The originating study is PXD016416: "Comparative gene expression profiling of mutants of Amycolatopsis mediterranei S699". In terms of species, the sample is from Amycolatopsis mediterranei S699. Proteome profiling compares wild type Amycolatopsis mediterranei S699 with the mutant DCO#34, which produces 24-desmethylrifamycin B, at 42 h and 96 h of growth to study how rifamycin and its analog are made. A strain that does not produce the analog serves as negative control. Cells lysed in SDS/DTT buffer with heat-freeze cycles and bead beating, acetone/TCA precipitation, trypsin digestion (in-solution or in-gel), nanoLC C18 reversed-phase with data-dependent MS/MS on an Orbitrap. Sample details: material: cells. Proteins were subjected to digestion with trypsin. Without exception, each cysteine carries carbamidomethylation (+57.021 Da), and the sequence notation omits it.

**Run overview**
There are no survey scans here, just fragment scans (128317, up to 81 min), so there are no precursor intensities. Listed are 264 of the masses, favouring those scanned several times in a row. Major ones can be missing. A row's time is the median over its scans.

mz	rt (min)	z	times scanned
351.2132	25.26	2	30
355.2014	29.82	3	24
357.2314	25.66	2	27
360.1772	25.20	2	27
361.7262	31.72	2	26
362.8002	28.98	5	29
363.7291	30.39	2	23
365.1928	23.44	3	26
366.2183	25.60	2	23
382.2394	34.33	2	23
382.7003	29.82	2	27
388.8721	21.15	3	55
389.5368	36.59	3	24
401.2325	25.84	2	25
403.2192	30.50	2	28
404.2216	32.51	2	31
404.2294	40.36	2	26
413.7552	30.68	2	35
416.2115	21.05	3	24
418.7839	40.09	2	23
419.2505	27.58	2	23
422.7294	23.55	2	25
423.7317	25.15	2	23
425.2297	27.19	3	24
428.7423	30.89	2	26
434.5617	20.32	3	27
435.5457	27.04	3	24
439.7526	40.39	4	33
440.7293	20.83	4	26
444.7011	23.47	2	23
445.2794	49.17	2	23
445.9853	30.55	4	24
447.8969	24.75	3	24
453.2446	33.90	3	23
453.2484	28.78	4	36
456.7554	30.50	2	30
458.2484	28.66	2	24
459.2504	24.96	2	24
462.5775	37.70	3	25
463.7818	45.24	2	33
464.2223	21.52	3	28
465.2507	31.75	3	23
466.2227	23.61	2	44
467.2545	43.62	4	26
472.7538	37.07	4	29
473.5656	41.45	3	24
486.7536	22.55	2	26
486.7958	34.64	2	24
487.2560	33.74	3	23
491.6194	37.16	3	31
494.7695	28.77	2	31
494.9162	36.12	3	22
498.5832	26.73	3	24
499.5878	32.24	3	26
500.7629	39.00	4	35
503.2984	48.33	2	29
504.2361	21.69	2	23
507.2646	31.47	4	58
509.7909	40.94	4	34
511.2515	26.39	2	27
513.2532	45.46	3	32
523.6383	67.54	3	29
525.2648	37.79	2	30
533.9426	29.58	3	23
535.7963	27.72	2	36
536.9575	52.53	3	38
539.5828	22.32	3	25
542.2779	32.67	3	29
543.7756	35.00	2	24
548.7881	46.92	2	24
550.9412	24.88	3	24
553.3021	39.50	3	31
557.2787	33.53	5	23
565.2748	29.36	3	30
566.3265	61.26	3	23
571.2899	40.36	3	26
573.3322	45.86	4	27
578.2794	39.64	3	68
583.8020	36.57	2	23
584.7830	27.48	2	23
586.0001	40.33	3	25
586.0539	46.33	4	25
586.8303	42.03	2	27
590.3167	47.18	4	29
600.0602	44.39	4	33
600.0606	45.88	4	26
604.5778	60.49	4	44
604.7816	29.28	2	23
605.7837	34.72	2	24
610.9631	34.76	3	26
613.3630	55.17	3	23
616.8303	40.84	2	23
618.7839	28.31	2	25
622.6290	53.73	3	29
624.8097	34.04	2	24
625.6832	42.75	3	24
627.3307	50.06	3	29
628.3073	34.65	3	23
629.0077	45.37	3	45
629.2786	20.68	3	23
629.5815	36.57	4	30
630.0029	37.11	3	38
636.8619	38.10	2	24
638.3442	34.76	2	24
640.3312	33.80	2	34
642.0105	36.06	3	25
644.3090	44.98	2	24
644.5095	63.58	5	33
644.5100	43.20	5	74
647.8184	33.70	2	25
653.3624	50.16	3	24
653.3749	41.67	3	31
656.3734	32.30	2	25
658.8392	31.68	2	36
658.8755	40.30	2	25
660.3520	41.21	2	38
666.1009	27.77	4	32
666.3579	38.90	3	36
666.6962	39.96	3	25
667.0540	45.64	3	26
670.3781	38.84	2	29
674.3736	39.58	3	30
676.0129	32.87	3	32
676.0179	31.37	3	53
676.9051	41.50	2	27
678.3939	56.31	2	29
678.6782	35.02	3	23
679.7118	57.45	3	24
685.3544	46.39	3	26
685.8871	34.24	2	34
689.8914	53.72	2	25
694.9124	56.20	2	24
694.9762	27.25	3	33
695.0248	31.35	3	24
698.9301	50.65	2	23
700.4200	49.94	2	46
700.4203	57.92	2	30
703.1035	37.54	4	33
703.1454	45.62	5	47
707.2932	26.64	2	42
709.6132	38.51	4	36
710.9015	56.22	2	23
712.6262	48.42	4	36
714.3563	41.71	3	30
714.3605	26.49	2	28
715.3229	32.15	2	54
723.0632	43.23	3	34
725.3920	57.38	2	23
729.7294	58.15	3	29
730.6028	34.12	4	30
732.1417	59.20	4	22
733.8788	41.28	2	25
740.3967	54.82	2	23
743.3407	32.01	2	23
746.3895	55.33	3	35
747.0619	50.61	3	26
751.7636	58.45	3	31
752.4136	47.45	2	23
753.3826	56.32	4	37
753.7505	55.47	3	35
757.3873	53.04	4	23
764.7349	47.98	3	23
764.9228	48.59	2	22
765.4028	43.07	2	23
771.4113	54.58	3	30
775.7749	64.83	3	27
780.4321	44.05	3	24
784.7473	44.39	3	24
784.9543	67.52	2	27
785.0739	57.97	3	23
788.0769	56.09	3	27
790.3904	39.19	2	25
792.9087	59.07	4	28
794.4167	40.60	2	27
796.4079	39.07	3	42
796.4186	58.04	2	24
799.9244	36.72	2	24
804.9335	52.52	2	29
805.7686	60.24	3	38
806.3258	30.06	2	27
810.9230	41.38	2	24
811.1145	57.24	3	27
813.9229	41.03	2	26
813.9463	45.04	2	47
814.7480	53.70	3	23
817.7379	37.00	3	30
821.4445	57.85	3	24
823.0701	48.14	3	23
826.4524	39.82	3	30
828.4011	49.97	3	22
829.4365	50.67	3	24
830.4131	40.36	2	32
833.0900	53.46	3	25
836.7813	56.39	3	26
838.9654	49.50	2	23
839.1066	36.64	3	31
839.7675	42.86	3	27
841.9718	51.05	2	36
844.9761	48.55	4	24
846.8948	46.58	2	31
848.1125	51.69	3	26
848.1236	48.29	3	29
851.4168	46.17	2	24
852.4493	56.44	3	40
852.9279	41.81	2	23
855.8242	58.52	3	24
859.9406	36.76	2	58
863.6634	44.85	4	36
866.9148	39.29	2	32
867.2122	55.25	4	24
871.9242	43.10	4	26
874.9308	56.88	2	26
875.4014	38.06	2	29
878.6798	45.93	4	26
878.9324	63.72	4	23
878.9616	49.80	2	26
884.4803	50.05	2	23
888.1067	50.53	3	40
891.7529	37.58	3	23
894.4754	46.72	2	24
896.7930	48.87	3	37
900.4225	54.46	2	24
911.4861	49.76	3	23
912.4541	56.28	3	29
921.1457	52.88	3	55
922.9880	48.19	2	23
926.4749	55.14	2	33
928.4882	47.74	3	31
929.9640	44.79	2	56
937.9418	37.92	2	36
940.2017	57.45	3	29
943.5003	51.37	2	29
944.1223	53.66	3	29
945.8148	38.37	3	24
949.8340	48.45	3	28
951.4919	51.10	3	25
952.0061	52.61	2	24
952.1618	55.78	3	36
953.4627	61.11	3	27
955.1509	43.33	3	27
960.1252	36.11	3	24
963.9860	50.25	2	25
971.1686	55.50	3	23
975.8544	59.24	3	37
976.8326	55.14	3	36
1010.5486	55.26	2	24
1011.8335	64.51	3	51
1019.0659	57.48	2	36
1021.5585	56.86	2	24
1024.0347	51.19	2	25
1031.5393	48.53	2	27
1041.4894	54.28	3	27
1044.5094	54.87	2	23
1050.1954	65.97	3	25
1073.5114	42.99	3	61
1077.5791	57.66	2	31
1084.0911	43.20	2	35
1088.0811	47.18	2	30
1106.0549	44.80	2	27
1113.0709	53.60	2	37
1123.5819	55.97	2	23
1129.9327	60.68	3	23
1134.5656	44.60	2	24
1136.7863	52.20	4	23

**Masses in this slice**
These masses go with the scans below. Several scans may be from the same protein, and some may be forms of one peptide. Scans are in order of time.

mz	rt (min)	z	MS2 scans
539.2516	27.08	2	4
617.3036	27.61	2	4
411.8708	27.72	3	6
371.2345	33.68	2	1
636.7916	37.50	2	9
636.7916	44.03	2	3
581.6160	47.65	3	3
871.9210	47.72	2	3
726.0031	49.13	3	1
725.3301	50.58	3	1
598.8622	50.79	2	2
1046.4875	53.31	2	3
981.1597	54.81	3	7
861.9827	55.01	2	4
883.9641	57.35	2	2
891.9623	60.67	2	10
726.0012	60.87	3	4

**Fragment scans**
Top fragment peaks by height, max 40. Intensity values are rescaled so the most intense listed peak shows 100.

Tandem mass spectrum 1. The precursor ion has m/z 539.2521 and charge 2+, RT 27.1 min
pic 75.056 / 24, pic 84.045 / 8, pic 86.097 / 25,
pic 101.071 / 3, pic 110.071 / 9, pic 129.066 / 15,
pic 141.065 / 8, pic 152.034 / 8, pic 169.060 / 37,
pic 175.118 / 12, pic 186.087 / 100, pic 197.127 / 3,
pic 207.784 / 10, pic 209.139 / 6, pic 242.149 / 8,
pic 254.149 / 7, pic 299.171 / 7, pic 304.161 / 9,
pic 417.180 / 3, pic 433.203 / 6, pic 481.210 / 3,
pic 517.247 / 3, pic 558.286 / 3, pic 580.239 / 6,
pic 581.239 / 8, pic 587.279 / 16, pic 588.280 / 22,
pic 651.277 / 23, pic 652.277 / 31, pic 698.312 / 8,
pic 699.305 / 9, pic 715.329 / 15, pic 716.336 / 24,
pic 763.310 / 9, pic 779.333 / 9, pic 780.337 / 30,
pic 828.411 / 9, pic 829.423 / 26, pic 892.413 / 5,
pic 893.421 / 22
Match: GQIQAM[Oxidation]EER
Posterior probability: 0.99
Source protein: Elongation factor G (fusA, A0A9R0NRC4)
Marked peaks:
- 84.045: imm(E-H2O)
- 86.097: imm(L/I)
- 101.071: imm(Q)
- 169.060: b2-NH3
- 175.118: y1
- 186.087: b2
- 242.149: int(QI)
- 299.171: b3
- 304.161: y2
- 433.203: y3
- 580.239: y4
- 587.279: y5-CH4SO
- 651.277: y5
- 779.333: y6
- 892.413: y7

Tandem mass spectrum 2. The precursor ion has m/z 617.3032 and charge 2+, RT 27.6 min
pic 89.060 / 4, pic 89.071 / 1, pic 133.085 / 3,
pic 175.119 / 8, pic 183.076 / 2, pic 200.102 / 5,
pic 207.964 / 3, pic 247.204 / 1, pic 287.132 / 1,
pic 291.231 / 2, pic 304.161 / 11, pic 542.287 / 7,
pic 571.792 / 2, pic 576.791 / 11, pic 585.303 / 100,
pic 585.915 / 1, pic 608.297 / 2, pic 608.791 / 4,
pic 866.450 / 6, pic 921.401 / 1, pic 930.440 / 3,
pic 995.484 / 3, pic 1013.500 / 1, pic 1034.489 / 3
Match: RGQIQAM[Oxidation]EER
Posterior probability: 0.60
Source protein: Elongation factor G (fusA, A0A9R0NRC4), if the peptide is right
Marked peaks:
- 175.119: y1
- 287.132: y2-NH3
- 304.161: y2
- 585.303: precursor-CH4SO²⁺
- 608.297: precursor-H2O²⁺
- 608.791: precursor-NH3²⁺
- 866.450: b8-CH4SO
- 930.440: b8
- 995.484: b9-CH4SO
- 1013.500: y9-CH4SO

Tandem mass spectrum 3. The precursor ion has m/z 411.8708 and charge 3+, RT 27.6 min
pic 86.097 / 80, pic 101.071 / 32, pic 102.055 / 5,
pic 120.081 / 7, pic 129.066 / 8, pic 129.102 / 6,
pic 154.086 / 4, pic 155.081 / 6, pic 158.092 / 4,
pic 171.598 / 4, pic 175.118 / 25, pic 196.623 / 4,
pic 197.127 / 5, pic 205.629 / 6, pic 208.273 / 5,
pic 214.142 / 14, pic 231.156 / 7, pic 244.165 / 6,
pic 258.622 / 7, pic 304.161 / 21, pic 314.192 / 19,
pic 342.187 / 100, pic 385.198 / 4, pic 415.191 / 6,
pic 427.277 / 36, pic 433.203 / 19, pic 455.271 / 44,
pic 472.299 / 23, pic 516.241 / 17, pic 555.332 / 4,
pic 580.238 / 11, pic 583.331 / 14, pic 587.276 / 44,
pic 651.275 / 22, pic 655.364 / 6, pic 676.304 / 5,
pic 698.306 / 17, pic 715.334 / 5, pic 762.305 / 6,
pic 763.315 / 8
Against scan 1, this peptide measures about 156.10 Da heavier. Shared peaks include that scan's y1, y2, y3, y4 and y5. Shifted by that mass: that scan's b2 to 342.187 (b3 here), b3 to 455.271 (b4 here).
Match: RGQIQAM[Oxidation]EER
Posterior probability: 0.99
Source protein: Elongation factor G (fusA, A0A9R0NRC4)
Marked peaks:
- 86.097: imm(L/I)
- 101.071: imm(Q)
- 102.055: imm(E)
- 158.092: y1-NH3
- 171.598: b3²⁺
- 175.118: y1
- 304.161: y2
- 314.192: a3
- 342.187: b3
- 415.191: y3-H2O
- 427.277: a4
- 433.203: y3
- 455.271: b4
- 516.241: y4-CH4SO
- 555.332: a5
- 580.238: y4
- 583.331: b5
- 587.276: y5-CH4SO
- 651.275: y5
- 715.334: y6-CH4SO
- 762.305: y6-NH3

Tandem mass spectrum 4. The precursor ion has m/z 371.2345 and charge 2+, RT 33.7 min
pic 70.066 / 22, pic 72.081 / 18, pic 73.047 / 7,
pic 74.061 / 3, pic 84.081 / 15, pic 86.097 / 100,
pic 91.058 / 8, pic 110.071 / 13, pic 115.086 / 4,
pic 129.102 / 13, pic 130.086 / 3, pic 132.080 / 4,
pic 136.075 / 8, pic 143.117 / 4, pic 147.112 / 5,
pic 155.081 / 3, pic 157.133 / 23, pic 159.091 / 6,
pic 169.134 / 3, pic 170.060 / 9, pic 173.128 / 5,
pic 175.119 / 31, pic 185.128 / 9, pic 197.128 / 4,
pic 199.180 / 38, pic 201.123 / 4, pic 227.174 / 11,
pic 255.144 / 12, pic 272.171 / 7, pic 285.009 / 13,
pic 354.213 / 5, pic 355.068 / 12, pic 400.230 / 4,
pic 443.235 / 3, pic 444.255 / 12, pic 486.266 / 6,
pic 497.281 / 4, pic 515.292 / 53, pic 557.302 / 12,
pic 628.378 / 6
Match: LLATAPR
Posterior probability: 0.99
Source protein: hydroxyacid-oxoacid transhydrogenase (RAM_01725, A0A9R0NQL7)
Marked peaks:
- 70.066: imm(P)
- 74.061: imm(T)
- 86.097: imm(L/I)
- 157.133: int(LA-CO)
- 175.119: y1
- 185.128: int(LA)
- 199.180: a2
- 227.174: b2
- 255.144: y2-NH3
- 272.171: y2
- 444.255: y4
- 497.281: y5-H2O
- 515.292: y5
- 628.378: y6

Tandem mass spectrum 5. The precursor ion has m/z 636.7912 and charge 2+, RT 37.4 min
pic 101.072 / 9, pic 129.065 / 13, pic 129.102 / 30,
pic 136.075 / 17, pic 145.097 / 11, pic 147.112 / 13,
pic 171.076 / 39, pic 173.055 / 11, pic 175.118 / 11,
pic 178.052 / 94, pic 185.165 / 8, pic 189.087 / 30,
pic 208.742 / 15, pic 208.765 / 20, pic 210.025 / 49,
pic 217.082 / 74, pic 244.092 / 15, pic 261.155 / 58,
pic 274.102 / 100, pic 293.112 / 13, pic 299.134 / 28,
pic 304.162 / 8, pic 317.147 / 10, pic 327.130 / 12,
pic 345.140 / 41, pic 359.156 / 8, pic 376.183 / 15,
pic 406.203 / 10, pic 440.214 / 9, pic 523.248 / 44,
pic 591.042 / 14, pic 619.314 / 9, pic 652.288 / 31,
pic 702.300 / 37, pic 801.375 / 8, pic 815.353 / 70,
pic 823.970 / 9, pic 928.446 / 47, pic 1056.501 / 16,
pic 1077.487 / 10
Match: TDGALYEFDNK
Posterior probability: 0.99
Source protein: Elongation factor G (fusA, A0A9R0NRC4)
Marked peaks:
- 101.072: int(GA-CO)
- 129.065: int(GA)
- 129.102: y1-H2O
- 136.075: imm(Y)
- 147.112: y1
- 173.055: int(DG)
- 189.087: a2
- 217.082: b2
- 244.092: int(DGA)
- 261.155: y2
- 274.102: b3
- 293.112: int(YE)
- 317.147: a4
- 327.130: b4-H2O
- 345.140: b4
- 359.156: y3-NH3
- 376.183: y3
- 440.214: b5-H2O
- 523.248: y4
- 652.288: y5
- 815.353: y6
- 928.446: y7
- 1056.501: y9

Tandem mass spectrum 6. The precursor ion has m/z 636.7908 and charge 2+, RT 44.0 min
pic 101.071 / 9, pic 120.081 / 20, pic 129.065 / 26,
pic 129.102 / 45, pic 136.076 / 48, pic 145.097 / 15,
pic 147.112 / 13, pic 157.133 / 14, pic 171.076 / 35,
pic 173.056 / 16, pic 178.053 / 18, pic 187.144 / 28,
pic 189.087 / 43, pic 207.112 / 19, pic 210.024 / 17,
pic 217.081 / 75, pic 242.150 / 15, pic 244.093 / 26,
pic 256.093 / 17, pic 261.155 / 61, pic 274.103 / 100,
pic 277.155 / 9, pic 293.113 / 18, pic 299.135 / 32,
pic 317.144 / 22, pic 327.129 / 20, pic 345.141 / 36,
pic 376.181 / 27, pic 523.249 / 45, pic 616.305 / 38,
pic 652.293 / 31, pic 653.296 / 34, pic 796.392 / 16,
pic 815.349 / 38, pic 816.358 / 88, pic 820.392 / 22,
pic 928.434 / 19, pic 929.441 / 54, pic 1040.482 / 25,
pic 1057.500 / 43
The same precursor as scan 5, but 7 min later. Shared peaks include that scan's b4, y1, y2, y3, y4, y5, y6 and y7.
Match: TDGALYEFDNK
Posterior probability: 0.99
Source protein: Elongation factor G (fusA, A0A9R0NRC4)
Marked peaks:
- 101.071: int(GA-CO)
- 120.081: imm(F)
- 129.065: int(GA)
- 129.102: y1-H2O
- 136.076: imm(Y)
- 147.112: y1
- 173.056: int(DG)
- 189.087: a2
- 217.081: b2
- 242.150: int(GAL)
- 244.093: int(DGA)
- 256.093: b3-H2O
- 261.155: y2
- 274.103: b3
- 277.155: int(LY)
- 293.113: int(YE)
- 317.144: a4
- 327.129: b4-H2O
- 345.141: b4
- 376.181: y3
- 523.249: y4
- 652.293: y5
- 815.349: y6
- 928.434: y7

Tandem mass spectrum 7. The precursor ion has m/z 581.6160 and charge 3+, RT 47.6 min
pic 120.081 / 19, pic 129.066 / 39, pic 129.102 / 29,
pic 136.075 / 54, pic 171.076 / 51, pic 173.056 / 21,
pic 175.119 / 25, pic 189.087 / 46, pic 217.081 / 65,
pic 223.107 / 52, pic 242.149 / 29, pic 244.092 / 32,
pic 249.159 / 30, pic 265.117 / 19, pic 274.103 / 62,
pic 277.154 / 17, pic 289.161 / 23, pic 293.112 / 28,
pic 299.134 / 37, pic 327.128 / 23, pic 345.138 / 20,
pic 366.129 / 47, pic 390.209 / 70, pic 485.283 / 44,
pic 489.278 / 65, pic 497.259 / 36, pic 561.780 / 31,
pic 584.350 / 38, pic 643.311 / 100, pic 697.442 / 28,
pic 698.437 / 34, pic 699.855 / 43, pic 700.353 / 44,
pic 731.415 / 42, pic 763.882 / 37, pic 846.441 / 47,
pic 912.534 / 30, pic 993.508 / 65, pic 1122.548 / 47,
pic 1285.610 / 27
Compared with scan 5, this peptide measures about 470.26 Da heavier. Shared peaks include that scan's b2, b3 and b4. Shifted by that mass: that scan's y2 to 731.415 (y7 here), y3 to 846.441 (y8 here), y4 to 993.508 (y9 here), y5 to 1122.548 (y10 here), y6 to 1285.610 (y11 here).
Match: TDGALYEFDNKVTGGR
Posterior probability: 0.99
Source protein: Elongation factor G (fusA, A0A9R0NRC4)
Marked peaks:
- 120.081: imm(F)
- 129.066: int(GA)
- 136.075: imm(Y)
- 173.056: int(DG)
- 175.119: y1
- 189.087: a2
- 217.081: b2
- 242.149: int(GAL)
- 244.092: int(DGA)
- 249.159: int(LY-CO)
- 265.117: int(YE-CO)
- 274.103: b3
- 277.154: int(LY)
- 289.161: y3
- 293.112: int(YE)
- 327.128: b4-H2O
- 345.138: b4
- 390.209: y4
- 489.278: y5
- 497.259: y9²⁺
- 561.780: y10²⁺
- 643.311: y11²⁺
- 699.855: y12²⁺
- 700.353: y12²⁺ iso1
- 731.415: y7
- 763.882: y14²⁺
- 846.441: y8
- 993.508: y9
- 1122.548: y10
- 1285.610: y11

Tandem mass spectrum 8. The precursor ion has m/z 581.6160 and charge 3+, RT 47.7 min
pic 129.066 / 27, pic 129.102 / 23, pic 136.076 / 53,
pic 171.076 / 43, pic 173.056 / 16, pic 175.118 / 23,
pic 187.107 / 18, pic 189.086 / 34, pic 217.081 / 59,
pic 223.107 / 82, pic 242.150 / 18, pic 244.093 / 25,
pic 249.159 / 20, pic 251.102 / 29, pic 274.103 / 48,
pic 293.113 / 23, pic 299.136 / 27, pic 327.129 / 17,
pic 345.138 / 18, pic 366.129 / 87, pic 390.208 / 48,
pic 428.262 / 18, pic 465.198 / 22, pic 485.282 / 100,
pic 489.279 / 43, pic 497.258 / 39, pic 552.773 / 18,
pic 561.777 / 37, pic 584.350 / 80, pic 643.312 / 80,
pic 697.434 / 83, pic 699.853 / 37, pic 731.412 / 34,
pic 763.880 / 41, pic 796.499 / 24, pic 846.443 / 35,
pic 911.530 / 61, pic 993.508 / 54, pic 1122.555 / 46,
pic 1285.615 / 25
Same precursor as scan 7 and at about the same time. Shared peaks include that scan's y9, y9²⁺, y10, y10²⁺, y11, y11²⁺, y12²⁺ and y14²⁺.
Match: TDGALYEFDNKVTGGR
Posterior probability: 0.99
Source protein: Elongation factor G (fusA, A0A9R0NRC4)
Marked peaks:
- 129.066: int(GA)
- 136.076: imm(Y)
- 173.056: int(DG)
- 175.118: y1
- 189.086: a2
- 217.081: b2
- 242.150: int(GAL)
- 244.093: int(DGA)
- 274.103: b3
- 293.113: int(YE)
- 327.129: b4-H2O
- 345.138: b4
- 390.208: y4
- 489.279: y5
- 497.258: y9²⁺
- 552.773: y10-H2O²⁺
- 561.777: y10²⁺
- 643.312: y11²⁺
- 699.853: y12²⁺
- 731.412: y7
- 763.880: y14²⁺
- 846.443: y8
- 993.508: y9
- 1122.555: y10
- 1285.615: y11

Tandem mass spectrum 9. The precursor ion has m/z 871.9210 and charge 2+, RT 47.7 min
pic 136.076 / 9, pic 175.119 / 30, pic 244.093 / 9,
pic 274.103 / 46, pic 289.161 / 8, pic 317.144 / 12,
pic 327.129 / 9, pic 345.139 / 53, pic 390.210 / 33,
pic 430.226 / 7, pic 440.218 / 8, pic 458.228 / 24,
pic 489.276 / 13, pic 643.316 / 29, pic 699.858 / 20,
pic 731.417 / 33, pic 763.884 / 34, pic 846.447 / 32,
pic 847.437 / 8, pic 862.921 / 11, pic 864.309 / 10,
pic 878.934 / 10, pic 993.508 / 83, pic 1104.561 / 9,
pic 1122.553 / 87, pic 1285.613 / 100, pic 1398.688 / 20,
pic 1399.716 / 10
The same neutral mass as scan 7, in a different charge state and at about the same time. Shared peaks include that scan's y7, y8, y9, y10, y11, y11²⁺, y12²⁺ and y14²⁺.
Match: TDGALYEFDNKVTGGR
Posterior probability: 0.99
Source protein: Elongation factor G (fusA, A0A9R0NRC4)
Marked peaks:
- 136.076: imm(Y)
- 175.119: y1
- 244.093: int(DGA)
- 274.103: b3
- 289.161: y3
- 317.144: a4
- 327.129: b4-H2O
- 345.139: b4
- 390.210: y4
- 430.226: a5
- 440.218: b5-H2O
- 458.228: b5
- 489.276: y5
- 643.316: y11²⁺
- 699.858: y12²⁺
- 731.417: y7
- 763.884: y14²⁺
- 846.447: y8
- 862.921: precursor-H2O²⁺
- 993.508: y9
- 1104.561: y10-H2O
- 1122.553: y10
- 1285.613: y11
- 1398.688: y12

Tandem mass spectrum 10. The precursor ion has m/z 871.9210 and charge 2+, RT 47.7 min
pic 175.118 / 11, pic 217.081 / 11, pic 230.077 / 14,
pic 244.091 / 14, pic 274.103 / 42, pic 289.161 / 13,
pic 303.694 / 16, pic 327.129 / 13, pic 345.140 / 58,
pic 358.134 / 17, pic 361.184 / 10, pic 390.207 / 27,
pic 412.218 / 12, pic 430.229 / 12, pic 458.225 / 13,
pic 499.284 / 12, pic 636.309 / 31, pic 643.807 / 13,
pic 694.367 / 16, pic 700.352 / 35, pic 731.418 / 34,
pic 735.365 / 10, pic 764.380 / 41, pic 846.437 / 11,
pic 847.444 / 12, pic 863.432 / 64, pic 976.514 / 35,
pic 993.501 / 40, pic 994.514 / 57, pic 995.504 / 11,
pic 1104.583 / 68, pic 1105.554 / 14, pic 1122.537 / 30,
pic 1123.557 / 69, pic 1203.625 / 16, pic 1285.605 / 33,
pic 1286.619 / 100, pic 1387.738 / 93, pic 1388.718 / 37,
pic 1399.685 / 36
The same precursor as scan 9 and at about the same time. Shared peaks include scan 9's y1, y3, y4, y7, y8, y9, y10 and y11.
Match: TDGALYEFDNKVTGGR
Posterior probability: 0.99
Source protein: Elongation factor G (fusA, A0A9R0NRC4)
Marked peaks:
- 175.118: y1
- 217.081: b2
- 244.091: int(DGA)
- 274.103: b3
- 289.161: y3
- 327.129: b4-H2O
- 345.140: b4
- 390.207: y4
- 430.229: a5
- 458.225: b5
- 731.418: y7
- 735.365: y13²⁺
- 846.437: y8
- 847.444: y8 iso1
- 993.501: y9
- 1122.537: y10
- 1285.605: y11

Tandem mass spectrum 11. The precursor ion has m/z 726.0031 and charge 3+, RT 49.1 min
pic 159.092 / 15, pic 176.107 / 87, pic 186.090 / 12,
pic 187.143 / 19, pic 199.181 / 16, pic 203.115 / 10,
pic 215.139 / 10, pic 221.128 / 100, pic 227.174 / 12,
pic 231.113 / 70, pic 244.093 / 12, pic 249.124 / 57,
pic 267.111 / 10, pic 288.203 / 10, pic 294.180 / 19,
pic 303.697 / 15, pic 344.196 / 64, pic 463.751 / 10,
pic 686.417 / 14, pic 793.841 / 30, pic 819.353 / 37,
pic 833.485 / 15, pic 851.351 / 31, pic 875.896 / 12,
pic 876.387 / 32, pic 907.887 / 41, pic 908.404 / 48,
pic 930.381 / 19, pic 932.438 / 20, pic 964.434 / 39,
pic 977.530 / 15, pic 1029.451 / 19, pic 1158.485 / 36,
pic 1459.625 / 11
Match: FTLLDGAYHEVDSSEM[Oxidation]AFK
Posterior probability: 0.90
Source protein: Elongation factor G (fusA, A0A9R0NRC4)
Marked peaks:
- 187.143: int(TL-CO)
- 199.181: int(LL-CO)
- 215.139: int(TL)
- 221.128: a2
- 227.174: int(LL)
- 231.113: b2-H2O
- 244.093: int(DGA)
- 249.124: b2
- 294.180: y2
- 344.196: b3-H2O
- 793.841: y14²⁺
- 819.353: y15-CH4SO²⁺
- 851.351: y15²⁺
- 875.896: y16-CH4SO²⁺
- 907.887: y16²⁺
- 930.381: y8
- 932.438: y17-CH4SO²⁺
- 964.434: y17²⁺
- 1029.451: y9
- 1158.485: y10

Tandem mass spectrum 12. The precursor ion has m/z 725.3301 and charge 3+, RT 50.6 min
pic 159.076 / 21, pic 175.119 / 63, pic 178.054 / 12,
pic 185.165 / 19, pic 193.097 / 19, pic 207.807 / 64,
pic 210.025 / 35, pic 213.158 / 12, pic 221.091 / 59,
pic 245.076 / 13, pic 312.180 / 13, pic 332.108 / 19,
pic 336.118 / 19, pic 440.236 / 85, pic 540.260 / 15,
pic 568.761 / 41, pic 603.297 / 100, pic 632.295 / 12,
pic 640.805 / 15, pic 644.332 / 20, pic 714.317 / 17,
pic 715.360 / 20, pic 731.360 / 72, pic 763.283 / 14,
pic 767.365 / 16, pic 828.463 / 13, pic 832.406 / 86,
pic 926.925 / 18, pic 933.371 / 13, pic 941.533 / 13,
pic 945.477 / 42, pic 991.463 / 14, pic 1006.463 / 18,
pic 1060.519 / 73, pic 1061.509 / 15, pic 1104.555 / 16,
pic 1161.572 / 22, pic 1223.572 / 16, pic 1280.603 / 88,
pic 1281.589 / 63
Match: YGTGASDEIGYDLTQYGAHR
Posterior probability: 0.99
Source protein: hydroxyacid-oxoacid transhydrogenase (RAM_01725, A0A9R0NQL7)
Marked peaks:
- 159.076: int(GT)
- 175.119: y1
- 193.097: a2
- 221.091: b2
- 245.076: int(DE)
- 312.180: y2
- 332.108: int(SDE)
- 336.118: int(GYD)
- 440.236: y4
- 603.297: y5
- 632.295: y11-NH3²⁺
- 640.805: y11²⁺
- 731.360: y6
- 763.283: b8-H2O
- 832.406: y7
- 926.925: y17²⁺
- 945.477: y8
- 1060.519: y9
- 1223.572: y10
- 1280.603: y11

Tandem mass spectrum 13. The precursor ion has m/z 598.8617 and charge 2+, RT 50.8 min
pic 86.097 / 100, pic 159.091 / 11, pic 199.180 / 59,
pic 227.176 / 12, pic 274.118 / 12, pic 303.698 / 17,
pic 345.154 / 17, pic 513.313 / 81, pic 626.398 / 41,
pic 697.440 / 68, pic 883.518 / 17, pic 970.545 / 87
Match: LLSWALPAAVR
Posterior probability: 0.99
Source protein: hydroxyacid-oxoacid transhydrogenase (RAM_01725, A0A9R0NQL7)
Marked peaks:
- 86.097: imm(L/I)
- 159.091: imm(W)
- 199.180: a2
- 227.176: b2
- 274.118: int(SW)
- 345.154: int(SWA)
- 513.313: y5
- 626.398: y6
- 697.440: y7
- 883.518: y8
- 970.545: y9

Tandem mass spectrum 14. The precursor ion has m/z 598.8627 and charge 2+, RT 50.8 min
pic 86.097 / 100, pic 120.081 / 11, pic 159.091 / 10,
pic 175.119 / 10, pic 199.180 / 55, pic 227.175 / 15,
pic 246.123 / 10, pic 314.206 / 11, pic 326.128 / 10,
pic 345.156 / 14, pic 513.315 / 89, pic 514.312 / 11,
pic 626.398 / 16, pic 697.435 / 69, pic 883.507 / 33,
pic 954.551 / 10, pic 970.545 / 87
The same precursor as scan 13 and at about the same time. Shared peaks include scan 13's b2, y5, y6, y7, y8 and y9.
Match: LLSWALPAAVR
Posterior probability: 0.99
Source protein: hydroxyacid-oxoacid transhydrogenase (RAM_01725, A0A9R0NQL7)
Marked peaks:
- 86.097: imm(L/I)
- 159.091: imm(W)
- 175.119: y1
- 199.180: a2
- 227.175: b2
- 314.206: b3
- 345.156: int(SWA)
- 513.315: y5
- 626.398: y6
- 697.435: y7
- 883.507: y8
- 970.545: y9

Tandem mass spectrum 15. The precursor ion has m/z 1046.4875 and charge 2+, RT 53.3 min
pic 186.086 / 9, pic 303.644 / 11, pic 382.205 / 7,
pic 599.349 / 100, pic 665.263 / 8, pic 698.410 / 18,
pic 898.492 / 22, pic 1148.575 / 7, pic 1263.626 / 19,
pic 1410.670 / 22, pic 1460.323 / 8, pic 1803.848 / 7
Match: ANYSM[Oxidation]VFDSYAEVPANVAK
Posterior probability: 0.90
Source protein: Elongation factor G (fusA, A0A9R0NRC4)
Marked peaks:
- 186.086: b2
- 382.205: int(VPAN)
- 599.349: y6
- 665.263: b6-NH3
- 698.410: y7
- 898.492: y9
- 1148.575: y11
- 1263.626: y12
- 1410.670: y13

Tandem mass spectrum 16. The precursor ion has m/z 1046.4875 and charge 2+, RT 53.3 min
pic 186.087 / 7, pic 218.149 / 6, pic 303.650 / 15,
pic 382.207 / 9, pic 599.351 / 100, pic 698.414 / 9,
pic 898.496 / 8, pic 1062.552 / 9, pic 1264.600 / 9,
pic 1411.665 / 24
The same precursor as scan 15 and at about the same time. Recurring here: scan 15's b2, y6, y7 and y9.
Match: ANYSM[Oxidation]VFDSYAEVPANVAK
Posterior probability: 0.90
Source protein: Elongation factor G (fusA, A0A9R0NRC4)
Marked peaks:
- 186.087: b2
- 218.149: y2
- 382.207: int(VPAN)
- 599.351: y6
- 698.414: y7
- 898.496: y9

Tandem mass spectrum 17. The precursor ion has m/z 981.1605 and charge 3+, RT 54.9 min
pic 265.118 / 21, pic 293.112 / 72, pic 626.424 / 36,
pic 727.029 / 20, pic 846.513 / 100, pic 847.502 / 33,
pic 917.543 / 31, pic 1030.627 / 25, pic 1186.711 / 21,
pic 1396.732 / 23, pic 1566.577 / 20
Match: EYIPSVDAGAQDAM[Oxidation]QYGVLAGYPLVGLK
Posterior probability: 0.60
Source protein: Elongation factor G (fusA, A0A9R0NRC4), if the peptide is right
Marked peaks:
- 265.118: a2
- 293.112: b2
- 626.424: y6
- 846.513: y8
- 917.543: y9
- 1030.627: y10
- 1186.711: y12

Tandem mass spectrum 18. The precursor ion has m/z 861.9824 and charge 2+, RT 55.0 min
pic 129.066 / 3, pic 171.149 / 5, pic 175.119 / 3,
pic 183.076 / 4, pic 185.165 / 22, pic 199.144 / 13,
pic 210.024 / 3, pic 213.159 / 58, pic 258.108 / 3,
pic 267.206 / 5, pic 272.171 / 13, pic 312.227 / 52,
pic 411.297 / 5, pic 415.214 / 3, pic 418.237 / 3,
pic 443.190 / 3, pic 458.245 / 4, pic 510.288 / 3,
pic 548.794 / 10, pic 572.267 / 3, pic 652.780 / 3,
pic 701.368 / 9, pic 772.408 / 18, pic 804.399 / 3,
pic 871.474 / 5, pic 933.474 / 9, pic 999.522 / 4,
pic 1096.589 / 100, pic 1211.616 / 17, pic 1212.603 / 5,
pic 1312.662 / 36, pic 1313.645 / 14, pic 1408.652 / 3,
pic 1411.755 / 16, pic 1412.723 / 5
Match: VLVVTDPQVAATAWPR
Posterior probability: 0.99
Source protein: hydroxyacid-oxoacid transhydrogenase (RAM_01725, A0A9R0NQL7)
Marked peaks:
- 171.149: int(VV-CO)
- 175.119: y1
- 185.165: a2
- 199.144: int(VV)
- 213.159: b2
- 272.171: y2
- 312.227: b3
- 411.297: b4
- 458.245: y3
- 548.794: y10²⁺
- 701.368: y6
- 772.408: y7
- 871.474: y8
- 999.522: y9
- 1096.589: y10
- 1211.616: y11
- 1312.662: y12

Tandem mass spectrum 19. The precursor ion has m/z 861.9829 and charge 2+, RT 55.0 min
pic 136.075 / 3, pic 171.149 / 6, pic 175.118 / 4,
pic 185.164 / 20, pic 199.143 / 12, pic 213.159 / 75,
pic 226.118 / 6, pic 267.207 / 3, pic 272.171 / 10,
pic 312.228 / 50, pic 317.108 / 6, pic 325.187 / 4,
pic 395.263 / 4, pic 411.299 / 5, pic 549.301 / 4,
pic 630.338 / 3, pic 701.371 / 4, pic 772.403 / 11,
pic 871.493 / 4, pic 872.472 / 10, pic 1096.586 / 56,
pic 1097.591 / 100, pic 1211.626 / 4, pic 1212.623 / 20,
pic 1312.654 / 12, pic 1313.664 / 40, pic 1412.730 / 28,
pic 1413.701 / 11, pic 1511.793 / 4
The same precursor as scan 18 and at about the same time. Recurring here: that scan's y1, y2, y6, y7, y8, y10, y11 and y12.
Match: VLVVTDPQVAATAWPR
Posterior probability: 0.99
Source protein: hydroxyacid-oxoacid transhydrogenase (RAM_01725, A0A9R0NQL7)
Marked peaks:
- 171.149: int(VV-CO)
- 175.118: y1
- 185.164: a2
- 199.143: int(VV)
- 213.159: b2
- 226.118: int(PQ)
- 272.171: y2
- 312.228: b3
- 325.187: int(PQV)
- 411.299: b4
- 630.338: y5
- 701.371: y6
- 772.403: y7
- 871.493: y8
- 1096.586: y10
- 1211.626: y11
- 1312.654: y12

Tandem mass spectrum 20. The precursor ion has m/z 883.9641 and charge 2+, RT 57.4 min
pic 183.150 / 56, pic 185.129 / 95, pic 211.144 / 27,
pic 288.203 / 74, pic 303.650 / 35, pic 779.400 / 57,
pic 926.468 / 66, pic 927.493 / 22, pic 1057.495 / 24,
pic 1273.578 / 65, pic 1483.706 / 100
Match: ALVPLSEMFGYVGDLR
Posterior probability: 0.90
Source protein: Elongation factor G (fusA, A0A9R0NRC4)
Marked peaks:
- 183.150: int(PL-CO)
- 185.129: b2
- 211.144: int(PL)
- 288.203: y2
- 779.400: y7
- 926.468: y8
- 1057.495: y9
- 1273.578: y11
- 1483.706: y13

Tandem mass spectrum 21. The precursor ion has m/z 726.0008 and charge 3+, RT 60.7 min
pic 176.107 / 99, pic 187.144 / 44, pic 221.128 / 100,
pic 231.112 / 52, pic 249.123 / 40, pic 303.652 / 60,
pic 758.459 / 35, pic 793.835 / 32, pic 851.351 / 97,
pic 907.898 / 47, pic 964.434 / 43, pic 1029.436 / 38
The same precursor as scan 11, but 12 min later. Shared peaks include that scan's b2, y9, y14²⁺, y15²⁺, y16²⁺ and y17²⁺.
Match: FTLLDGAYHEVDSSEM[Oxidation]AFK
Posterior probability: 0.90
Source protein: Elongation factor G (fusA, A0A9R0NRC4)
Marked peaks:
- 221.128: a2
- 231.112: b2-H2O
- 249.123: b2
- 793.835: y14²⁺
- 851.351: y15²⁺
- 907.898: y16²⁺
- 964.434: y17²⁺
- 1029.436: y9

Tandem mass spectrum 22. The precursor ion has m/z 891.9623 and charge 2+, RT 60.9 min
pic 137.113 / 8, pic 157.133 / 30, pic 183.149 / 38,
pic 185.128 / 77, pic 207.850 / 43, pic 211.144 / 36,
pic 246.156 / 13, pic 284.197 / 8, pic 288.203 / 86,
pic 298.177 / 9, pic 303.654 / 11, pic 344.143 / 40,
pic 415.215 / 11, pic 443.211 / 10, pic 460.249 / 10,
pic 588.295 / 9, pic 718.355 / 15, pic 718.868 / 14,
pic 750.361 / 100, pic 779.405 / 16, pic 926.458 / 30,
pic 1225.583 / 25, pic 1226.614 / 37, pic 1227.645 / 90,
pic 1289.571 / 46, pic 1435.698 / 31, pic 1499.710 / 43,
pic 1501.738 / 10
Compared with scan 20, the neutral mass is about 16.00 Da heavier. Recurring here: scan 20's b2, y2, y7 and y8. Moved by the same mass: scan 20's y11 to 1289.571, y13 to 1499.710.
Match: ALVPLSEM[Oxidation]FGYVGDLR
Posterior probability: 0.90
Source protein: Elongation factor G (fusA, A0A9R0NRC4)
Marked peaks:
- 157.133: a2
- 183.149: int(PL-CO)
- 185.128: b2
- 211.144: int(PL)
- 284.197: b3
- 288.203: y2
- 298.177: int(PLS)
- 460.249: y4
- 750.361: y13²⁺
- 779.405: y7
- 926.458: y8
- 1225.583: y11-CH4SO
- 1289.571: y11
- 1499.710: y13

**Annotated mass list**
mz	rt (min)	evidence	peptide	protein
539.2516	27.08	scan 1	GQIQAM[Oxidation]EER	fusA
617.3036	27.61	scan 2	RGQIQAM[Oxidation]EER (uncertain)	fusA, if the peptide is right
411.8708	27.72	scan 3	RGQIQAM[Oxidation]EER	fusA
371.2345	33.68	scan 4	LLATAPR	hydroxyacid-oxoacid transhydrogenase (A0A9R0NQL7)
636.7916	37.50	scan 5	TDGALYEFDNK	fusA
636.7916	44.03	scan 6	TDGALYEFDNK	fusA
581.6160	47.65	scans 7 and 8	TDGALYEFDNKVTGGR	fusA
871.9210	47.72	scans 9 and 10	TDGALYEFDNKVTGGR	fusA
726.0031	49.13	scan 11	FTLLDGAYHEVDSSEM[Oxidation]AFK	fusA
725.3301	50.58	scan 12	YGTGASDEIGYDLTQYGAHR	hydroxyacid-oxoacid transhydrogenase (A0A9R0NQL7)
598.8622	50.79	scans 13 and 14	LLSWALPAAVR	hydroxyacid-oxoacid transhydrogenase (A0A9R0NQL7)
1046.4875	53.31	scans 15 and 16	ANYSM[Oxidation]VFDSYAEVPANVAK	fusA
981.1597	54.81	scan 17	EYIPSVDAGAQDAM[Oxidation]QYGVLAGYPLVGLK (uncertain)	fusA, if the peptide is right
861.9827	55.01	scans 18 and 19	VLVVTDPQVAATAWPR	hydroxyacid-oxoacid transhydrogenase (A0A9R0NQL7)
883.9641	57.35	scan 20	ALVPLSEMFGYVGDLR	fusA
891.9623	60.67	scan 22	ALVPLSEM[Oxidation]FGYVGDLR	fusA
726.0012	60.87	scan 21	FTLLDGAYHEVDSSEM[Oxidation]AFK	fusA

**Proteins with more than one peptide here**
- Scans 1, 3, 5, 6, 7, 8, 9, 10, 11, 15, 16, 20, 21 and 22: 7 peptides of Elongation factor G (fusA, A0A9R0NRC4). These scans cover residues 523-538, 570-588, 633-642, 650-665 and 672-690 of its 699 residues. Scans 2 and 17 may belong here too.
- Scans 4, 12, 13, 14, 18 and 19: 4 peptides of hydroxyacid-oxoacid transhydrogenase (RAM_01725, A0A9R0NQL7). These scans cover residues 19-54, 250-260 and 402-408 of its 426 residues.